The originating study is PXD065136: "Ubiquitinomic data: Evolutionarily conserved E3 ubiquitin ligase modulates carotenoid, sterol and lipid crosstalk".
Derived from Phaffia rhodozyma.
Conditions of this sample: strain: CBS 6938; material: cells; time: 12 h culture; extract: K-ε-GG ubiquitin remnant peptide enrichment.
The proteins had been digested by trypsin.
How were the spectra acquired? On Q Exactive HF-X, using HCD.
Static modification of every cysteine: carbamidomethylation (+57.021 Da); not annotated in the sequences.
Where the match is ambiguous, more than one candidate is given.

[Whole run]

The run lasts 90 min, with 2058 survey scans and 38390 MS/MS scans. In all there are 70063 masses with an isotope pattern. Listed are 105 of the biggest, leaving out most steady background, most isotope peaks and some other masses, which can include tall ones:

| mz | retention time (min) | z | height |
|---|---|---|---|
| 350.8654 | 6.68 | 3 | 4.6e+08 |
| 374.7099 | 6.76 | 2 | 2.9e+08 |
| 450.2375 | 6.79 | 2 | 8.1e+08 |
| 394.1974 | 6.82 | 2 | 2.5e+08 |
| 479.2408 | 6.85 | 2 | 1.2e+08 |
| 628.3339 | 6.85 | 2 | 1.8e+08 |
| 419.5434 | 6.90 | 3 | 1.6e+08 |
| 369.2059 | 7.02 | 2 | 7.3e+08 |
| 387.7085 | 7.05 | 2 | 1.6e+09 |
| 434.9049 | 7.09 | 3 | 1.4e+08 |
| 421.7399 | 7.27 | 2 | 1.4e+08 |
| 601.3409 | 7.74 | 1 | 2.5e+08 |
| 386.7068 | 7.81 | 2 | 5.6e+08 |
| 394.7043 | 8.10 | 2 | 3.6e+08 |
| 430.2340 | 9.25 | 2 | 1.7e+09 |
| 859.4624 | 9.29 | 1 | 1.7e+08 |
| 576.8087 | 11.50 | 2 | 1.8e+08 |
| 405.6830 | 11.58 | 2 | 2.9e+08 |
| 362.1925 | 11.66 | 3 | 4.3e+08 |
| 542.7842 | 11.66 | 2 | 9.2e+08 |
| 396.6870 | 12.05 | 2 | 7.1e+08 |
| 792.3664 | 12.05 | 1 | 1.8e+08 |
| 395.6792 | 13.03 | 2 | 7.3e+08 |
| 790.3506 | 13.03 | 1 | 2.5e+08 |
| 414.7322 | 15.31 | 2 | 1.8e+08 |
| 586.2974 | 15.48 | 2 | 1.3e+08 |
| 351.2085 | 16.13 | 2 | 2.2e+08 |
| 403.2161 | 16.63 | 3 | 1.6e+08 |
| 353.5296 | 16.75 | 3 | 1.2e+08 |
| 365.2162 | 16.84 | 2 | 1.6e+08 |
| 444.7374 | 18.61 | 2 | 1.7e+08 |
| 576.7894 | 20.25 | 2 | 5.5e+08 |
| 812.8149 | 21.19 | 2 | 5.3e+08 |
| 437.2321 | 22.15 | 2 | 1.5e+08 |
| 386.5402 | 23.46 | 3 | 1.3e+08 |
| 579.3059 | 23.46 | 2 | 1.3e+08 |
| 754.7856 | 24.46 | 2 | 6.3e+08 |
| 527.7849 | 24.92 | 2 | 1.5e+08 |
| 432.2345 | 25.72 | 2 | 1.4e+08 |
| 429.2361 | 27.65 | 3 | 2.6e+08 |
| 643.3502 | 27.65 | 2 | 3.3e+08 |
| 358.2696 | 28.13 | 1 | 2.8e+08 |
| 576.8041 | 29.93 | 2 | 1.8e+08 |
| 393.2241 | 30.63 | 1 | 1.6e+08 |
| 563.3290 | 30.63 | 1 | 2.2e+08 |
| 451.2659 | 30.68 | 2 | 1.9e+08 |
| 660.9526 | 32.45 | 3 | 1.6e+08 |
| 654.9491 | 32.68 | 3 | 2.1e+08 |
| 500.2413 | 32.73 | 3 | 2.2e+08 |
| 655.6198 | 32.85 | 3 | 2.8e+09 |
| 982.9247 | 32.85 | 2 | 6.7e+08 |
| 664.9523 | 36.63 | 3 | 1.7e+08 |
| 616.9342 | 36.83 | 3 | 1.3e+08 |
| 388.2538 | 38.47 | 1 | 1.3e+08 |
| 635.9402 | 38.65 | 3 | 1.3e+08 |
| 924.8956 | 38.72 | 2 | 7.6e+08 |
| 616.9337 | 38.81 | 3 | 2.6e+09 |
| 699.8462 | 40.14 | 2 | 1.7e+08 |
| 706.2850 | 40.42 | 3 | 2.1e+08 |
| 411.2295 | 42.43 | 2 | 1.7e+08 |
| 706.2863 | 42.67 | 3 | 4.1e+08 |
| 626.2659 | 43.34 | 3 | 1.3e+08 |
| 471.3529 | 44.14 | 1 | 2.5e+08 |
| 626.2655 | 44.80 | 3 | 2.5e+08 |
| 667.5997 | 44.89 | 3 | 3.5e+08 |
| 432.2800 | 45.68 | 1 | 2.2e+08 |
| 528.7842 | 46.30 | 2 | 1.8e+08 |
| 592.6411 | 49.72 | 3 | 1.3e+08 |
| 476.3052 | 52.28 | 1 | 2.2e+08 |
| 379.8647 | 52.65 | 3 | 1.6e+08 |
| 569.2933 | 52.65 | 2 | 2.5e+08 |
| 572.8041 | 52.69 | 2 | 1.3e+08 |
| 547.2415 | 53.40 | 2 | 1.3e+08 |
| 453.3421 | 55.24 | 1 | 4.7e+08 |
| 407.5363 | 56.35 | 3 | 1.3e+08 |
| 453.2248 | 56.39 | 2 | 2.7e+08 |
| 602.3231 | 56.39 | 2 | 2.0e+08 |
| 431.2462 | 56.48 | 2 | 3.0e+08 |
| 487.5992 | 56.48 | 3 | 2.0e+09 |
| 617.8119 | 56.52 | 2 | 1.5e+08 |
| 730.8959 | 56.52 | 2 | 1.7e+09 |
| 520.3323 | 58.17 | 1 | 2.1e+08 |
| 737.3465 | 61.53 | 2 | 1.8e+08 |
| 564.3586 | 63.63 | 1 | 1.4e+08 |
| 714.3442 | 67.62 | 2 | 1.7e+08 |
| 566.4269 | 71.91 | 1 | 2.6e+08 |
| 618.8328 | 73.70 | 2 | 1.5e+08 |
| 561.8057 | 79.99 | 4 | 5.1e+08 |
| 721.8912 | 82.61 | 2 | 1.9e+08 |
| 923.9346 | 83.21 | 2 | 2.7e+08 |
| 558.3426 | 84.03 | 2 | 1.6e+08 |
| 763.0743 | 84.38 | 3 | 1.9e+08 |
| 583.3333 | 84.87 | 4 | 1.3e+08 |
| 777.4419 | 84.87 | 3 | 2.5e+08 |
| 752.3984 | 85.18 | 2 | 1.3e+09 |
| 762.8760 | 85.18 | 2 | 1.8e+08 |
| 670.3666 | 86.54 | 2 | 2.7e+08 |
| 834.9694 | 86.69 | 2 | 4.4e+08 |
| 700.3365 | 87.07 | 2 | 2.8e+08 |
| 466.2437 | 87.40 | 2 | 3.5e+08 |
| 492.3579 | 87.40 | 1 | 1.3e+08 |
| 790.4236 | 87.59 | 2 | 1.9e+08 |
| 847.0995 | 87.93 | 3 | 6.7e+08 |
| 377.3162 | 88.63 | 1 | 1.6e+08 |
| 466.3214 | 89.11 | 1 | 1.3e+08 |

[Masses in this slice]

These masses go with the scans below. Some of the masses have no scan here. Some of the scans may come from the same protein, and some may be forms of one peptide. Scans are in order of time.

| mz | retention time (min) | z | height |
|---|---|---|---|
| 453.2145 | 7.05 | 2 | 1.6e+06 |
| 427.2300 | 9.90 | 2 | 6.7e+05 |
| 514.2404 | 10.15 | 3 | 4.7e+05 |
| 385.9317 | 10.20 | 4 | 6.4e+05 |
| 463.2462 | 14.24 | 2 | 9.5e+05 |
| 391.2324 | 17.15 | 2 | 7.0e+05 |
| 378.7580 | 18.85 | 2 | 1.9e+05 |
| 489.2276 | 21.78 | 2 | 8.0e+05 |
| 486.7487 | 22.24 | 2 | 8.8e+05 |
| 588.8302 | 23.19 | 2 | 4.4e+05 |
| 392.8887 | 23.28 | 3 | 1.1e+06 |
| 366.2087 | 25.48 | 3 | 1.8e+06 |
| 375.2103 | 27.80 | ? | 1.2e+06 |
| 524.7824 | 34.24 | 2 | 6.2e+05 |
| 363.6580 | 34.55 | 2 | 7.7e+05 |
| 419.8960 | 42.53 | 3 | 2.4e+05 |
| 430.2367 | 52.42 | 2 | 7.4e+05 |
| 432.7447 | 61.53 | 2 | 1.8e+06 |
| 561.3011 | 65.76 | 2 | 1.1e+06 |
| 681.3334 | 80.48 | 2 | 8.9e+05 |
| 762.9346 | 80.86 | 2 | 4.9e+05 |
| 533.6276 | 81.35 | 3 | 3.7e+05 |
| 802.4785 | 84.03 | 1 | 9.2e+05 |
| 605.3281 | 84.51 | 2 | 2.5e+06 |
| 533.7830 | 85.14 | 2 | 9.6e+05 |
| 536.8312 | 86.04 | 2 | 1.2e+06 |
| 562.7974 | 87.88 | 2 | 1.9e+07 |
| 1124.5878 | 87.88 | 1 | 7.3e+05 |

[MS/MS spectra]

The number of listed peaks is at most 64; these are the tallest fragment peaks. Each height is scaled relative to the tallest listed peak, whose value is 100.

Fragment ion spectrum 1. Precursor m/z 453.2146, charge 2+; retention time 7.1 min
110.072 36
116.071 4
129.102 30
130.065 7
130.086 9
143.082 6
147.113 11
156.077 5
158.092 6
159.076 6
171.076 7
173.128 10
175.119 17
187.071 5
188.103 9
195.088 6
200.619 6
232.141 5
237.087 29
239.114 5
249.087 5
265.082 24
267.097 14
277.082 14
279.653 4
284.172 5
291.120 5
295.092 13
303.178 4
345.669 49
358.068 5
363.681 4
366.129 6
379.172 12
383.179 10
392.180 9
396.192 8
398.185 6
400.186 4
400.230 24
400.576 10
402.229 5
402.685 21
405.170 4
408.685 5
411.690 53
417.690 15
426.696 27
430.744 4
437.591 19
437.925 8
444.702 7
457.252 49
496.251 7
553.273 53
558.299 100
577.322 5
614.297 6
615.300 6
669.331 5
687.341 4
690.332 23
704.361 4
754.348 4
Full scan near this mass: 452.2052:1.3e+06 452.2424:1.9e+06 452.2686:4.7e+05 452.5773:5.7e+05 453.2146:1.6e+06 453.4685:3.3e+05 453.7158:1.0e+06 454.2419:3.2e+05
Identified fragments: 175.119 y1+ +R | 496.251 y4+ +SSF | 553.273 y5+ +G | 690.332 y6+ +H | 345.669 y6++ | 396.192 y7++ +T | 158.092 y1-NH3+ | 188.103 a2+ | 444.702 precursor-NH3++ | 110.072 H immonium
Match: NTHGSSFR
Confidence in the match: near certain
Also possible: -

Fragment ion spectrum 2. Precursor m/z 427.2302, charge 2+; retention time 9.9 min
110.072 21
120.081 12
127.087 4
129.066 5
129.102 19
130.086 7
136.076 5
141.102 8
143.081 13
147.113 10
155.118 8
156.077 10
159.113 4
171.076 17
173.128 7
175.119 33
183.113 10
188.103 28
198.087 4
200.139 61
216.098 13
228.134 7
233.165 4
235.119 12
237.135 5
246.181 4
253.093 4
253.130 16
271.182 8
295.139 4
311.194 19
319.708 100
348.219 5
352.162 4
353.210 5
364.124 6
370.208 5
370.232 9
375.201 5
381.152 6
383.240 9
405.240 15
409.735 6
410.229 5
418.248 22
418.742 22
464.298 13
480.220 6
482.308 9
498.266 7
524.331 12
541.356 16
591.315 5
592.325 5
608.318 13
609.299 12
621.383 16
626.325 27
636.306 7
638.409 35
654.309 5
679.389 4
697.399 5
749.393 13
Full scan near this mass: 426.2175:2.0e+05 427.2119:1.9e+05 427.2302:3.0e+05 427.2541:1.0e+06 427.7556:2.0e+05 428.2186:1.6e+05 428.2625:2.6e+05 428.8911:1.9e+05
Identified fragments: 147.113 y1+ +K | 246.181 y2+ +V | 383.240 y3+ +H | 498.266 y4+ +D | 626.325 y5+ +Q | 370.208 y6++ +I | 228.134 b2+ +NI | 129.102 y1-H2O+ | 130.086 y1-NH3+ | 608.318 y5-H2O+ | 609.299 y5-NH3+ | 200.139 a2+ | 352.162 int(DHV) | 381.152 int(QDH) | 480.220 int(QDHV) | 110.072 H immonium
Match: NIQDHVK
Confidence in the match: near certain
Also possible: -

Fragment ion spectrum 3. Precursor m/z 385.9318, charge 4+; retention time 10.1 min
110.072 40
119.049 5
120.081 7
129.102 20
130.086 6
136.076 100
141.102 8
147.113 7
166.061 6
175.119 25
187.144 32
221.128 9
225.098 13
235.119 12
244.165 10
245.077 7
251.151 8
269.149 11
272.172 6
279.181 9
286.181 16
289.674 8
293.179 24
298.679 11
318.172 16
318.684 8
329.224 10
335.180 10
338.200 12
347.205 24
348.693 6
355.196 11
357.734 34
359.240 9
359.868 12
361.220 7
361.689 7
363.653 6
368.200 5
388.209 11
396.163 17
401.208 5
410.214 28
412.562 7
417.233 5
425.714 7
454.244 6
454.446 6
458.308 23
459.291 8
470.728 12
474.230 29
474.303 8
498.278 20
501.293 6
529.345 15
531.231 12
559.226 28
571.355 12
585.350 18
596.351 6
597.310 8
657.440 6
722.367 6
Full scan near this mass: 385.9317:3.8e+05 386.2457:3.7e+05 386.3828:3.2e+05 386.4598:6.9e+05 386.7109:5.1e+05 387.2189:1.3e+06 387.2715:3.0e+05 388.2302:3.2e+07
Identified fragments: 175.119 y1+ +R | 361.220 y3+ +VS | 498.278 y4+ +H | 318.172 y5++ +H | 722.367 y6+ +S | 361.689 y6++ | 410.214 y7++ +P | 225.098 b2+ +HS | 396.163 b4+ +GN | 559.226 b5+ +Y | 401.208 y7-H2O++ | 531.231 a5+ | 110.072 H immonium | 136.076 Y immonium
Match: HSGNYYPSHHVSR
Confidence in the match: near certain
Also possible: -
Likely co-fragmented peptide: LHHLYADPHSKPK (4+), giving 147.113 y1+ | 244.165 y2+ | 251.151 b2+ | 388.209 b3+ | 459.291 y4+ | 501.293 b4+ | 596.351 y5+

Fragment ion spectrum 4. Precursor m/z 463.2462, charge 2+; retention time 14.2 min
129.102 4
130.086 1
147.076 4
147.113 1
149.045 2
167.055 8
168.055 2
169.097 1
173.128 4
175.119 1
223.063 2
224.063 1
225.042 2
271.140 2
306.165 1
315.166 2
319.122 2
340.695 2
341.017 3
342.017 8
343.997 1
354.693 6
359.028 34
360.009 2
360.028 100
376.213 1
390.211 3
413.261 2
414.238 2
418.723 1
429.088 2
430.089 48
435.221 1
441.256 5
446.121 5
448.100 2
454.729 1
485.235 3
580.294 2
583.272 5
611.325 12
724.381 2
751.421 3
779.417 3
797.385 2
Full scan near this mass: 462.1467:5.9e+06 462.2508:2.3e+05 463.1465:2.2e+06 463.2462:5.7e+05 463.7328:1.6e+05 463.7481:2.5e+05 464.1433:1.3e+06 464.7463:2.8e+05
Identified fragments: 175.119 y1+ +R | 611.325 y5+ | 306.165 y5++ | 797.385 y7+ +AD | 315.166 b3+ +KAD | 454.729 precursor-NH3++
Match: KADGIEHR
Confidence in the match: very likely
Also possible: -

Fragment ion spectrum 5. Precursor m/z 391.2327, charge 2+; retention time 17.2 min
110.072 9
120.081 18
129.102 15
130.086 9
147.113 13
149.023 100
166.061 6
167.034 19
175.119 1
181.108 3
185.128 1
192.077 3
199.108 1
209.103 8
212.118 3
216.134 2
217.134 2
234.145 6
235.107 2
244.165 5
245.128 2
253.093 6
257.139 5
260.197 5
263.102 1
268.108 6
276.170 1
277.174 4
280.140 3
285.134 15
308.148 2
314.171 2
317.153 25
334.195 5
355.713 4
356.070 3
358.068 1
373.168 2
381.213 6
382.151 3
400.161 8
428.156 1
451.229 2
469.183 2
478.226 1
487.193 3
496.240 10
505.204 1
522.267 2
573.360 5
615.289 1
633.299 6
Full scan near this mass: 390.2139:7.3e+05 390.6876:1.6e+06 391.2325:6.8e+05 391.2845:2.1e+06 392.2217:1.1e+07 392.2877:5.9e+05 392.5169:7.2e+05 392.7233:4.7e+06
Identified fragments: 147.113 y1+ +K | 260.197 y2+ +L | 573.360 y5+ +ALE | 355.713 y6++ +H | 209.103 b2+ +AH | 280.140 b3+ +A | 522.267 b5+ +LE | 129.102 y1-H2O+ | 130.086 y1-NH3+ | 181.108 a2+ | 110.072 H immonium
Match: AHALELK
Confidence in the match: near certain
Also possible: -

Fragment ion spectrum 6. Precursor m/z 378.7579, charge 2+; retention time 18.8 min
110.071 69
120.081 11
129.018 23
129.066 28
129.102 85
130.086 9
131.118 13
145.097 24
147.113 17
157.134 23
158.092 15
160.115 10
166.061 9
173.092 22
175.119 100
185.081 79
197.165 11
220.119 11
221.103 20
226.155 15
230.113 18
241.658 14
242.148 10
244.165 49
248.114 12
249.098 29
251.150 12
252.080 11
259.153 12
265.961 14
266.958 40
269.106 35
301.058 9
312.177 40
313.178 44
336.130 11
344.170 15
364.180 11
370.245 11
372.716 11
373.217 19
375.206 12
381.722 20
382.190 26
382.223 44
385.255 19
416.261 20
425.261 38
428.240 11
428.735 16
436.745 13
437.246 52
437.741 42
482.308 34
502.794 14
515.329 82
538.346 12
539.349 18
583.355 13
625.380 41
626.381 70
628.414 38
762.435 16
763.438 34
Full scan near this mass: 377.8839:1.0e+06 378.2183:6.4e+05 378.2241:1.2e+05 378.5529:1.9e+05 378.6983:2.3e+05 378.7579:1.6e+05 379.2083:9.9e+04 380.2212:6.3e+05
Identified fragments: 175.119 y1+ +R | 515.329 y5+ | 628.414 y6+ +L | 370.245 b4+ | 158.092 y1-NH3+
Match: KLGALVR
Confidence in the match: toss-up
Also possible: KIVAIGR (long shot)
More than one peptide fits the precursor and some of the fragments.
Likely co-fragmented peptide: GAIQHSIIHR (3+), giving 129.066 b2+ | 242.148 b3+ | 312.177 y2+ | 425.261 y3+ | 538.346 y4+ | 625.380 y5+ | 762.435 y6+

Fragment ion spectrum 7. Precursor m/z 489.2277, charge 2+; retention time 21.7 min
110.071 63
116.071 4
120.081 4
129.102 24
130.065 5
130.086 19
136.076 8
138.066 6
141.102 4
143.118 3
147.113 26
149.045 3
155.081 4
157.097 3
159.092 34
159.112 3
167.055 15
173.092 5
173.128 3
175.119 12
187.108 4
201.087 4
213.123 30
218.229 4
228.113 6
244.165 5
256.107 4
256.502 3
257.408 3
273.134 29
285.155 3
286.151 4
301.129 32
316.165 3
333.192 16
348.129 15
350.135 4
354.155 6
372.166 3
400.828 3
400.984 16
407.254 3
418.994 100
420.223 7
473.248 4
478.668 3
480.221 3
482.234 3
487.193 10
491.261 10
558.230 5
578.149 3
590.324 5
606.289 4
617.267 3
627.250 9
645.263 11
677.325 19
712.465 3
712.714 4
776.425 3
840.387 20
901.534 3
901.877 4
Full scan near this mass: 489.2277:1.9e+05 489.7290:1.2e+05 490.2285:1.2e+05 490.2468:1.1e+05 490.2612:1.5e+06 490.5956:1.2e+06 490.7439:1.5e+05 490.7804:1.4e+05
Identified fragments: 147.113 y1+ +K | 333.192 y2+ +W | 420.223 y3+ +S | 491.261 y4+ +A | 606.289 y5+ +D | 677.325 y6+ +A | 840.387 y7+ +Y | 301.129 b2+ +HY | 372.166 b3+ +A | 487.193 b4+ +D | 558.230 b5+ +A | 645.263 b6+ +S | 129.102 y1-H2O+ | 130.086 y1-NH3+ | 316.165 y2-NH3+ | 473.248 y4-H2O+ | 354.155 b3-H2O+ | 627.250 b6-H2O+ | 273.134 a2+ | 617.267 a6+ | 480.221 precursor-H2O++ | 350.135 int(YAD) | 110.071 H immonium | 136.076 Y immonium | 159.092 W immonium
Match: HYADASWK
Confidence in the match: near certain
Also possible: -

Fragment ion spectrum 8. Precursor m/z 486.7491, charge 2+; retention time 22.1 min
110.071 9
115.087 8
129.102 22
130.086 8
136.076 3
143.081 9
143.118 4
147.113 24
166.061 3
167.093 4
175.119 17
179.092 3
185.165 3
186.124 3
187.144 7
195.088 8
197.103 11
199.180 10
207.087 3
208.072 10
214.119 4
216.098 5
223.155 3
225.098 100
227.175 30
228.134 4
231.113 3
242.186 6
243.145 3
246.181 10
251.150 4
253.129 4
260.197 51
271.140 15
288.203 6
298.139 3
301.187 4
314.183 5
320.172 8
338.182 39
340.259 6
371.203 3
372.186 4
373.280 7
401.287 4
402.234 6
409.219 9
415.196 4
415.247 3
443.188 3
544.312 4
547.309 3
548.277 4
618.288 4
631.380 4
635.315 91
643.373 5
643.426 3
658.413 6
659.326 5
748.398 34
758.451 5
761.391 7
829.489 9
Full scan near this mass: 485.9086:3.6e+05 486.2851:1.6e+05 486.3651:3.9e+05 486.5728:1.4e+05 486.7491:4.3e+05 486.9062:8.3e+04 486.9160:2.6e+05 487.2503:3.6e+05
Identified fragments: 175.119 y1+ +R | 409.219 y3+ +AY | 748.398 y6+ +LPE | 225.098 b2+ +SH | 338.182 b3+ +L | 635.315 b6+ +PEA | 618.288 y5-NH3+ | 207.087 b2-H2O+ | 320.172 b3-H2O+ | 197.103 a2+ | 223.155 int(HL-CO) | 251.150 int(HL) | 298.139 int(PEA) | 110.071 H immonium | 136.076 Y immonium
Match: SHLPEAYR
Confidence in the match: very likely
Also possible: -

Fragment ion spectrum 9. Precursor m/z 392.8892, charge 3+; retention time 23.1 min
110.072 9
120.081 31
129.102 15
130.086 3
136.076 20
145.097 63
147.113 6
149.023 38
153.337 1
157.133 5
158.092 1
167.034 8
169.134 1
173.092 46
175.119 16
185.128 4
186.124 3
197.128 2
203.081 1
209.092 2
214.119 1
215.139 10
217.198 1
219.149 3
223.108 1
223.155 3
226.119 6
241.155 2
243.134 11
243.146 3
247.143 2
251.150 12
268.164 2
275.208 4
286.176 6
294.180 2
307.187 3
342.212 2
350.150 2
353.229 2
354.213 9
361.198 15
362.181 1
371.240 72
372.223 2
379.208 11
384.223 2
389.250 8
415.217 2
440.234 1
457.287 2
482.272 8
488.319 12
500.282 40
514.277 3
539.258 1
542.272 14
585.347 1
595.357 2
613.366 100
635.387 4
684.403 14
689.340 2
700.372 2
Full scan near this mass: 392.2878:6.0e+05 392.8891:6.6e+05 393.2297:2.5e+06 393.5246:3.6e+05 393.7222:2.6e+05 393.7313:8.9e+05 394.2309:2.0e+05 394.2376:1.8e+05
Identified fragments: 147.113 y1+ +K | 275.208 y2+ +K | 389.250 y3+ +N | 488.319 y4+ +V | 635.387 y5+ +F | 251.150 b2+ +HL | 379.208 b3+ +Q | 542.272 b4+ +Y | 689.340 b5+ +F | 129.102 y1-H2O+ | 130.086 y1-NH3+ | 371.240 y3-H2O+ | 372.223 y3-NH3+ | 361.198 b3-H2O+ | 362.181 b3-NH3+ | 223.155 a2+ | 514.277 a4+ | 342.212 int(VNK) | 110.072 H immonium | 120.081 F immonium | 136.076 Y immonium
Match: HLQYFVNKK
Confidence in the match: near certain
Also possible: -

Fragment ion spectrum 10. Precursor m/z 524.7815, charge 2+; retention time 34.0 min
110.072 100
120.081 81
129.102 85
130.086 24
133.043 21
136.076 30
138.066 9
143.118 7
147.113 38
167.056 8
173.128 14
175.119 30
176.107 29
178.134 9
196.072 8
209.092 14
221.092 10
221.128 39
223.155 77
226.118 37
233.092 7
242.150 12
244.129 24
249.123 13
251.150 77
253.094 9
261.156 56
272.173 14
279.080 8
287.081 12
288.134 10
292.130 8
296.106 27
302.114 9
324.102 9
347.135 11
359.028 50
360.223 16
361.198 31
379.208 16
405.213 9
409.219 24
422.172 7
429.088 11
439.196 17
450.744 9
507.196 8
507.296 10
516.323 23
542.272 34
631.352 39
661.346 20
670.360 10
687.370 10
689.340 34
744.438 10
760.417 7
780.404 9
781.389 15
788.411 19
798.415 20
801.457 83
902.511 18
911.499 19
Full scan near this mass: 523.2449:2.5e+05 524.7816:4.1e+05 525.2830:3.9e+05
Compared with scan 9, this peptide measures about 128.10 Da lighter. The peaks in common include scan 9's b2+, b3+, b4+, b5+ and y1+. Moved by the same mass: scan 9's y3+ to 261.156 (y2+ here), y4+ to 360.223 (y3+ here), y5+ to 507.296 (y4+ here).
Identified fragments: 147.113 y1+ +K | 261.156 y2+ +N | 360.223 y3+ +V | 507.296 y4+ +F | 670.360 y5+ +Y | 798.415 y6+ +Q | 911.499 y7+ +L | 251.150 b2+ +HL | 379.208 b3+ +Q | 542.272 b4+ +Y | 689.340 b5+ +F | 788.411 b6+ +V | 129.102 y1-H2O+ | 130.086 y1-NH3+ | 244.129 y2-NH3+ | 781.389 y6-NH3+ | 361.198 b3-H2O+ | 223.155 a2+ | 661.346 a5+ | 760.417 a6+ | 242.150 int(LQ) | 292.130 int(QY) | 405.213 int(LQY) | 439.196 int(QYF) | 110.072 H immonium | 120.081 F immonium | 136.076 Y immonium
Match: HLQYFVNK
Confidence in the match: near certain
Also possible: -

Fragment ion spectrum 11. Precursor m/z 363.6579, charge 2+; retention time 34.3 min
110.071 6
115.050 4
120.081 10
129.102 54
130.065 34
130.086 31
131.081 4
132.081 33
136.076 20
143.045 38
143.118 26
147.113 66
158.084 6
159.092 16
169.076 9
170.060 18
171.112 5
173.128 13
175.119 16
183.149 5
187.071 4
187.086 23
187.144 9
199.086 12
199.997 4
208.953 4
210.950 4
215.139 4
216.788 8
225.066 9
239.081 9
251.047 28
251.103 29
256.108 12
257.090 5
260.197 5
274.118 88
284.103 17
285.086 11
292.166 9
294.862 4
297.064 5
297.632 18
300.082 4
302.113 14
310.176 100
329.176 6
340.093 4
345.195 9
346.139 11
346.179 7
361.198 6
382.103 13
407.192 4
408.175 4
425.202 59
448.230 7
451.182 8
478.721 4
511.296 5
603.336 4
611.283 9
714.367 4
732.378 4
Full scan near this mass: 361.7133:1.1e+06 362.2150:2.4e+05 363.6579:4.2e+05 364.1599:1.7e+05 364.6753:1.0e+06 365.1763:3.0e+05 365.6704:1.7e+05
Identified fragments: -
Match: none found

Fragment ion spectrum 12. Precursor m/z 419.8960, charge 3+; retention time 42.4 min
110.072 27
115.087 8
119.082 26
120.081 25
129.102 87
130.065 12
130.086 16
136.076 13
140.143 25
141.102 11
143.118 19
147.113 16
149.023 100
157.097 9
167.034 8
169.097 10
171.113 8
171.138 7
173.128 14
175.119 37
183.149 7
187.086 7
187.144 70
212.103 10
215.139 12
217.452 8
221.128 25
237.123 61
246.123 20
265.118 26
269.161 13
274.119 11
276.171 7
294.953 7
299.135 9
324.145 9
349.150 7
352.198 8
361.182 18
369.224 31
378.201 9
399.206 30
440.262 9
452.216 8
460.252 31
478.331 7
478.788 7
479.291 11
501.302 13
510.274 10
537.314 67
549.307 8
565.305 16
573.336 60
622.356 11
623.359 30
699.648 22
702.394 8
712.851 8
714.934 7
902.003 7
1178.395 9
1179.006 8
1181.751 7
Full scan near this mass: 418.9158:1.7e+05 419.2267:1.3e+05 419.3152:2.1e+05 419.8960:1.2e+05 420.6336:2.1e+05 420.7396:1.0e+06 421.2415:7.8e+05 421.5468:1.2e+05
Identified fragments: 175.119 y1+ +R | 369.224 y3+ +PP | 440.262 y4+ +A | 537.314 y5+ +P | 269.161 y5++ | 212.103 b2+ +PN | 299.135 b3+ +S | 352.198 y3-NH3+ | 120.081 F immonium
Match: PNSFFKPAPPR
Confidence in the match: near certain
Also possible: -

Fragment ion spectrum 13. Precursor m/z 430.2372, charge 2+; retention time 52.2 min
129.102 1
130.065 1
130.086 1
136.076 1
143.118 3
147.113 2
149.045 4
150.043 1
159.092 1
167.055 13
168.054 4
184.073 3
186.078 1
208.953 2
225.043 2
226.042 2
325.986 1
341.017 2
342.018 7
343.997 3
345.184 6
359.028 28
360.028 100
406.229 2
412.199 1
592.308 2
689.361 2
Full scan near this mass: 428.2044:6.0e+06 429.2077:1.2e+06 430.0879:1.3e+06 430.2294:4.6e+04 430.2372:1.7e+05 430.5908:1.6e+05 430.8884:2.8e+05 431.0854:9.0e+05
Identified fragments: 147.113 y1+ +K | 406.229 y4+ +STA | 592.308 y5+ +W | 689.361 y6+ +P | 345.184 y6++ | 129.102 y1-H2O+ | 130.086 y1-NH3+ | 143.118 a2+ | 159.092 W immonium
Match: GLPWSTAK
Confidence in the match: very likely
Also possible: -

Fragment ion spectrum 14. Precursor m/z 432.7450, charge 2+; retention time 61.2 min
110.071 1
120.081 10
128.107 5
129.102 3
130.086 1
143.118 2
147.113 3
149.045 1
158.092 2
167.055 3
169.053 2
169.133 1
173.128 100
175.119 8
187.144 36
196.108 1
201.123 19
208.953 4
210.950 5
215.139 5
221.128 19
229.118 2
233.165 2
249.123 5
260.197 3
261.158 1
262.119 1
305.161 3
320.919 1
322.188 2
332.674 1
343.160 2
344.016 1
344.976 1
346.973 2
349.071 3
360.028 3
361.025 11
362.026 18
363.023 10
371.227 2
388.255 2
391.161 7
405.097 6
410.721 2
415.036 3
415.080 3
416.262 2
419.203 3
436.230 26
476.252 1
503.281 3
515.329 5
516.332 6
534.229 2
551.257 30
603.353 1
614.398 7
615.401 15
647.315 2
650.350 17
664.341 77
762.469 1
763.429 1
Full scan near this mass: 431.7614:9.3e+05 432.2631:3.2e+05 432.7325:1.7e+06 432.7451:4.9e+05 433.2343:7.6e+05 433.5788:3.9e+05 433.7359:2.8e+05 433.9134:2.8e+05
Identified fragments: 147.113 y1+ +K | 260.197 y2+ +I | 388.255 y3+ +Q | 503.281 y4+ +D | 650.350 y5+ +F | 763.429 y6+ +L | 215.139 b2+ +TL | 129.102 y1-H2O+ | 130.086 y1-NH3+ | 371.227 y3-NH3+ | 187.144 a2+ | 120.081 F immonium
Match: TLFDQIK
Confidence in the match: near certain
Also possible: -

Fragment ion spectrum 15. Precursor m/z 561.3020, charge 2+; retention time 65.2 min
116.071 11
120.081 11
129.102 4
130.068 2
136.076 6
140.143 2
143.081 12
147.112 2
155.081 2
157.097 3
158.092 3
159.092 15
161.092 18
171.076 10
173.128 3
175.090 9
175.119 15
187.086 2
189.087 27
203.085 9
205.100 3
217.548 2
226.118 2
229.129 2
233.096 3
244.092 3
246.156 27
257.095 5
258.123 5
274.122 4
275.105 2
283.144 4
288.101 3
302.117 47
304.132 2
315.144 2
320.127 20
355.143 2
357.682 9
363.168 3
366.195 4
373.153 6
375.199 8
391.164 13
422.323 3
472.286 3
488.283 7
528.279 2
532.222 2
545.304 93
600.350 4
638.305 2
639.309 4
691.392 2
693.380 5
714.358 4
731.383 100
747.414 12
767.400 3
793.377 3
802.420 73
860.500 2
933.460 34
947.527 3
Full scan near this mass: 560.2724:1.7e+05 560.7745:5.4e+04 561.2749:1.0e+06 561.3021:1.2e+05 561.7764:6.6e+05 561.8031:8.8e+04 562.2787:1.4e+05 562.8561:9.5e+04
Identified fragments: 175.119 y1+ +R | 472.286 y4+ +SPI | 600.350 y5+ +Q | 747.414 y6+ +F | 860.500 y7+ +I | 947.527 y8+ +S | 158.092 y1-NH3+ | 244.092 b3-H2O+ | 120.081 F immonium
Match: SSSIFQSPIR
Confidence in the match: very likely
Also possible: -

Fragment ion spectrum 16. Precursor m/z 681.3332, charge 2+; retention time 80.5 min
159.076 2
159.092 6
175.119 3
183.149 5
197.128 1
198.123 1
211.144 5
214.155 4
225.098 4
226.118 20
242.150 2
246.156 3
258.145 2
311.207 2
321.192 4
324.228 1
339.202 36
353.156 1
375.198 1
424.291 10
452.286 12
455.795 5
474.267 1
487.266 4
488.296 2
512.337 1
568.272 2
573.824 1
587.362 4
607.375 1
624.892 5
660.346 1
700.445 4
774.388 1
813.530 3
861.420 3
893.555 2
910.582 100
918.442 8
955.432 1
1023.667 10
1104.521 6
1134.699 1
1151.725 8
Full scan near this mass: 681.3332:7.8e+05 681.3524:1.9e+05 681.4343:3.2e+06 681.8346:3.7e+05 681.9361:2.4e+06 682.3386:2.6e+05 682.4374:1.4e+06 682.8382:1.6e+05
Identified fragments: 175.119 y1+ +R | 246.156 y2+ +A | 375.198 y3+ +E | 474.267 y4+ +V | 660.346 y5+ +W | 774.388 y6+ +N | 861.420 y7+ +S | 918.442 y8+ +G | 1104.521 y9+ +W | 159.076 b2+ +TG | 258.145 b3+ +V | 159.092 W immonium
Match: TGVWGSNWVEAR
Confidence in the match: very likely
Also possible: -

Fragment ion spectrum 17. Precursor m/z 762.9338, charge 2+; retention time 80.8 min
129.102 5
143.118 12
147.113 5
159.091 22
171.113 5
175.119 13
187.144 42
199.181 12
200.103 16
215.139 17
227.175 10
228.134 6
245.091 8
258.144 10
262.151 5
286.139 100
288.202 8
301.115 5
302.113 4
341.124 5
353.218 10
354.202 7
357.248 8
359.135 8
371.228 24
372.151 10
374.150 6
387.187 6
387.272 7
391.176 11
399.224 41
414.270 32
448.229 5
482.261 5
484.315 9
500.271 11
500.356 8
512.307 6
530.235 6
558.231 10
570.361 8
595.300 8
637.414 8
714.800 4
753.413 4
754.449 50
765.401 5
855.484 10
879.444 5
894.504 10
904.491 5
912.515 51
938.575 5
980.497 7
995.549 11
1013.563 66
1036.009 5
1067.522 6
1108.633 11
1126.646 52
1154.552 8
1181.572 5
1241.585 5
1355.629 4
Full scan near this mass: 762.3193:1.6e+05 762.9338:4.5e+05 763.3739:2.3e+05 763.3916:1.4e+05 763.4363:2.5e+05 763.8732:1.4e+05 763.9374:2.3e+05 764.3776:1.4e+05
Identified fragments: 147.113 y1+ +K | 357.248 y3+ +PI | 414.270 y4+ +G | 570.361 y6+ +GV | 754.449 y8+ +PS | 912.515 y10+ +GT | 1013.563 y11+ +T | 1126.646 y12+ +L | 286.139 b3+ +GDL | 399.224 b4+ +I | 512.307 b5+ +L | 129.102 y1-H2O+ | 894.504 y10-H2O+ | 995.549 y11-H2O+ | 1108.633 y12-H2O+ | 753.413 b8-H2O+ | 258.144 a3+ | 371.228 a4+ | 484.315 a5+ | 187.144 int(LT-CO) | 199.181 int(LI-CO) | 215.139 int(LT) | 227.175 int(LI)
Match: GDLILTGTPSGVGPIK
Confidence in the match: near certain
Also possible: -
Likely co-fragmented peptide: GLGGSSSTNGLFWSR (2+), giving 171.113 b2+ | 175.119 y1+ | 228.134 b3+ | 262.151 y2+ | 448.229 y3+ | 595.300 y4+ | 765.401 y6+ | 879.444 y7+ | 980.497 y8+ | 1067.522 y9+ | 1154.552 y10+ | 1241.585 y11+ | 1355.629 y13+

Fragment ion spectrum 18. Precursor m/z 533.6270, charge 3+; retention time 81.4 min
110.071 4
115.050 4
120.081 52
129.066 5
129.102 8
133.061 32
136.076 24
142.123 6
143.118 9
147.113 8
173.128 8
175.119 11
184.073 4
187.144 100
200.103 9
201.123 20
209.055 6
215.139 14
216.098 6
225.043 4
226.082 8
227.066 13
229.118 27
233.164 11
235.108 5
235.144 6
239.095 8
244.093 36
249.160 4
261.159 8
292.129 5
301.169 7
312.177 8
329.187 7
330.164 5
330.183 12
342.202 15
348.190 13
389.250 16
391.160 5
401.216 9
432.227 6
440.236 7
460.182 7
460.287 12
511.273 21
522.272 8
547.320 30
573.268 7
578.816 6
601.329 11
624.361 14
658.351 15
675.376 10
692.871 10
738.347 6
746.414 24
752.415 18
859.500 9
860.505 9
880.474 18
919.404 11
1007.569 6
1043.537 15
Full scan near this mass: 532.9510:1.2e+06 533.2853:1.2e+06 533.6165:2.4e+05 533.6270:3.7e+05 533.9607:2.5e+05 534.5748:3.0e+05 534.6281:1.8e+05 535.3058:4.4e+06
Identified fragments: 175.119 y1+ +R | 312.177 y2+ +H | 440.236 y3+ +Q | 511.273 y4+ +A | 624.361 y5+ +I | 752.415 y6+ +Q | 880.474 y7+ +Q | 1043.537 y8+ +Y | 522.272 y8++ | 578.816 y9++ +L | 692.871 y11++ +DL | 215.139 b2+ +TI | 330.164 b3+ +D | 432.227 y7-NH3++ | 187.144 a2+ | 342.202 int(IDL) | 110.071 H immonium | 136.076 Y immonium
Match: TIDLLYQQIAQHR
Confidence in the match: near certain
Also possible: -

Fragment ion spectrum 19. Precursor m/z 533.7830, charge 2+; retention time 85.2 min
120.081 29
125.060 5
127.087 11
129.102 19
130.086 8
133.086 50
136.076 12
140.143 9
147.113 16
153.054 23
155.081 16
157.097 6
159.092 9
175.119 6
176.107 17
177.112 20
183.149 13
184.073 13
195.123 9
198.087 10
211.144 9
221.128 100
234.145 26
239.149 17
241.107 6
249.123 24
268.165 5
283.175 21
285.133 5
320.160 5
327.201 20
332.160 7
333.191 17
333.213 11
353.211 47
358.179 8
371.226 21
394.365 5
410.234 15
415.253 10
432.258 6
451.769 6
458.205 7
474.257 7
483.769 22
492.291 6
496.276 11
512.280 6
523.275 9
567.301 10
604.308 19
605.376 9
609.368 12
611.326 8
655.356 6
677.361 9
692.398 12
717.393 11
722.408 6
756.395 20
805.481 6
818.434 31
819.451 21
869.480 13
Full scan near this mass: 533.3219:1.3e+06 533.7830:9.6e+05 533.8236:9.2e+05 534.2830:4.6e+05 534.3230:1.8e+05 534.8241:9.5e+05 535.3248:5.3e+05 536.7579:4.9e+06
Identified fragments: 147.113 y1+ +K | 333.191 y2+ +W | 432.258 y3+ +V | 604.308 y5+ +GD | 717.393 y6+ +L | 818.434 y7+ +T | 249.123 b2+ +TF | 129.102 y1-H2O+ | 130.086 y1-NH3+ | 474.257 y8-H2O++ | 332.160 b3-H2O+ | 221.128 a2+ | 458.205 int(GDVW) | 120.081 F immonium | 159.092 W immonium
Match: TFTLGDVWK
Confidence in the match: near certain
Also possible: -

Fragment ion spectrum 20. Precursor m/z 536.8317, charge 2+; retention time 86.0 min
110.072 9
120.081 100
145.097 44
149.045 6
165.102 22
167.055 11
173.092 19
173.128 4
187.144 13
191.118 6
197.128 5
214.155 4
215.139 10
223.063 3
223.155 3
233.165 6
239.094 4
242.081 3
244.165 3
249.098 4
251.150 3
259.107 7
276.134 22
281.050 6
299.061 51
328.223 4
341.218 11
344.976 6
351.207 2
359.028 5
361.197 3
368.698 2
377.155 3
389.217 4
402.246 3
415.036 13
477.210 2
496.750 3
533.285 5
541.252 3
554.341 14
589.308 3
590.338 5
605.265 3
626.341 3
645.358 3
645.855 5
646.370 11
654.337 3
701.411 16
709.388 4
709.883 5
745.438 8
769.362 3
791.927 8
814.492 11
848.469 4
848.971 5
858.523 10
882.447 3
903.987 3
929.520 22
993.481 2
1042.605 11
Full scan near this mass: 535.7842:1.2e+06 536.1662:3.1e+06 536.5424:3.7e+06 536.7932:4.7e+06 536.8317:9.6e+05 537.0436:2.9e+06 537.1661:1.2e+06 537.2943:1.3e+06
Identified fragments: 402.246 y4+ | 533.285 y5+ +M | 646.370 y6+ +L | 745.438 y7+ +V | 858.523 y8+ +L | 215.139 b2+ +TL | 328.223 b3+ +L | 197.128 b2-H2O+ | 187.144 a2+
Match: TLLVLMGVAR
Confidence in the match: very likely
Also possible: -

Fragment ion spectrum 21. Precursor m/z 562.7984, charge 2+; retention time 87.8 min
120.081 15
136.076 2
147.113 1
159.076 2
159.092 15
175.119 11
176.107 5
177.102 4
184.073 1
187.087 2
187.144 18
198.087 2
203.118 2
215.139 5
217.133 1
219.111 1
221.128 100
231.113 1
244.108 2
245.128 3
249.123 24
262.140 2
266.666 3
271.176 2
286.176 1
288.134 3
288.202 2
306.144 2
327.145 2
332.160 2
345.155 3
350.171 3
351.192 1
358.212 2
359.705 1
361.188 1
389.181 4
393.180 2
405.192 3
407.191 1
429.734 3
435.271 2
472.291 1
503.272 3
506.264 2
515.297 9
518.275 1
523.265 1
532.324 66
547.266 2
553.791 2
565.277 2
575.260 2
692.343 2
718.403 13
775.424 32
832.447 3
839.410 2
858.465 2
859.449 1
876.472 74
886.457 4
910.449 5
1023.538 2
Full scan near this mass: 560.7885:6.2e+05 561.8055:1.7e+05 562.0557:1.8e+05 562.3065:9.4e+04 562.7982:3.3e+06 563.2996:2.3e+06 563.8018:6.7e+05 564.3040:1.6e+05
Identified fragments: 175.119 y1+ +R | 288.202 y2+ +L | 435.271 y3+ +F | 532.324 y4+ +P | 266.666 y4++ | 718.403 y5+ +W | 359.705 y5++ | 775.424 y6+ +G | 876.472 y7+ +T | 1023.538 y8+ +F | 249.123 b2+ +TF | 350.171 b3+ +T | 407.191 b4+ +G | 271.176 y2-NH3+ | 515.297 y4-NH3+ | 351.192 y5-NH3++ | 858.465 y7-H2O+ | 859.449 y7-NH3+ | 429.734 y7-H2O++ | 503.272 y8-H2O++ | 231.113 b2-H2O+ | 332.160 b3-H2O+ | 389.181 b4-H2O+ | 575.260 b5-H2O+ | 221.128 a2+ | 553.791 precursor-H2O++ | 159.076 int(TG) | 217.133 int(PF-CO) | 244.108 int(GW) | 245.128 int(PF) | 288.134 int(FTG-H2O) | 306.144 int(FTG) | 327.145 int(TGW-H2O) | 345.155 int(TGW) | 358.212 int(PFL) | 120.081 F immonium | 159.092 W immonium
Match: TFTGWPFLR
Confidence in the match: near certain
Also possible: -

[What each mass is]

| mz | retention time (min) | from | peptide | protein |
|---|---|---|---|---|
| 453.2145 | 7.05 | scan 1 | NTHGSSFR | 5'-3' exoribonuclease 1 (A0A0F7SRN3) |
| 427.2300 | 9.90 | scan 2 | NIQDHVK | Mitochondrial protein (A0A0F7SNQ7) |
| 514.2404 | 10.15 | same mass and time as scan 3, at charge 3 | HSGNYYPSHHVSR | 5'-3' exoribonuclease 1 (A0A0F7SRN3) |
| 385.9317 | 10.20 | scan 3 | HSGNYYPSHHVSR | 5'-3' exoribonuclease 1 (A0A0F7SRN3) |
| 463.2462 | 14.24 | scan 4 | KADGIEHR | 5'-3' exoribonuclease 1 (A0A0F7SRN3) |
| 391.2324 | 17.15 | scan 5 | AHALELK | Mitochondrial protein (A0A0F7SNQ7) |
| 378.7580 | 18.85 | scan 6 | KLGALVR (uncertain) | Aspartate--tRNA ligase, cytoplasmic (A0A0F7SGA7), if the peptide is right |
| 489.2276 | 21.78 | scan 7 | HYADASWK | 5'-3' exoribonuclease 1 (A0A0F7SRN3) |
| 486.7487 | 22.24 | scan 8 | SHLPEAYR | 5'-3' exoribonuclease 1 (A0A0F7SRN3) |
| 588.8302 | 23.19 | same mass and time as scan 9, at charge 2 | HLQYFVNKK | 5'-3' exoribonuclease 1 (A0A0F7SRN3) |
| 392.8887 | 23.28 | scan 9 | HLQYFVNKK | 5'-3' exoribonuclease 1 (A0A0F7SRN3) |
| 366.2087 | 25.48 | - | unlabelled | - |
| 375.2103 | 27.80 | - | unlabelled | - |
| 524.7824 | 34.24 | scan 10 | HLQYFVNK | 5'-3' exoribonuclease 1 (A0A0F7SRN3) |
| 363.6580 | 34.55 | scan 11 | unlabelled | - |
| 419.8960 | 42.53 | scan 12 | PNSFFKPAPPR | 5'-3' exoribonuclease 1 (A0A0F7SRN3) |
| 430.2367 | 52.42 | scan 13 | GLPWSTAK | Mitochondrial protein (A0A0F7SNQ7) |
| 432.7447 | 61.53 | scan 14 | TLFDQIK | 5'-3' exoribonuclease 1 (A0A0F7SRN3) |
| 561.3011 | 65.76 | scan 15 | SSSIFQSPIR | Bromodomain (A0A0F7SGJ3) |
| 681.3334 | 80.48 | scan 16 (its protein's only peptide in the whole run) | TGVWGSNWVEAR | Sorting nexin-4 (A0A0F7SHW9) (rests on one peptide) |
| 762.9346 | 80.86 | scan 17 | GDLILTGTPSGVGPIK | Mitochondrial protein (A0A0F7SNQ7) |
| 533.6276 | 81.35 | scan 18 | TIDLLYQQIAQHR | Bromodomain (A0A0F7SGJ3) |
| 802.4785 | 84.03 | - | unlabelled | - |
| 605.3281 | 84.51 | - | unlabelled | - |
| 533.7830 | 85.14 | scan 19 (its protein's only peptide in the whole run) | TFTLGDVWK | Protein MM3350-like domain (A0A0F7SS78) (rests on one peptide) |
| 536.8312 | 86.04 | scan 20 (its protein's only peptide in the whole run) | TLLVLMGVAR | precorrin-2 dehydrogenase (A0A0F7SNK0) (rests on one peptide) |
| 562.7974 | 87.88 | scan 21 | TFTGWPFLR | 5'-3' exoribonuclease 1 (A0A0F7SRN3) |
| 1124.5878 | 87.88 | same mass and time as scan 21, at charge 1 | TFTGWPFLR | 5'-3' exoribonuclease 1 (A0A0F7SRN3) |

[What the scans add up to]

- Scans 1, 3, 4, 7, 8, 9, 10, 12, 14 and 21: 10 peptides of 5'-3' exoribonuclease 1 (A0A0F7SRN3, Phaffia rhodozyma). These scans cover residues 148-156, 368-375, 408-414, 649-656, 718-725, 839-847, 888-895, 1019-1031 and 1306-1316 of its 1449 residues.
- Scans 2, 5, 13 and 17: 4 peptides of Mitochondrial protein (A0A0F7SNQ7, Phaffia rhodozyma). These scans cover residues 20-26, 97-103, 106-113 and 177-192 of its 227 residues.
- Scans 15 and 18: 2 peptides of Bromodomain (A0A0F7SGJ3, Phaffia rhodozyma). These scans cover residues 931-953 of its 1039 residues.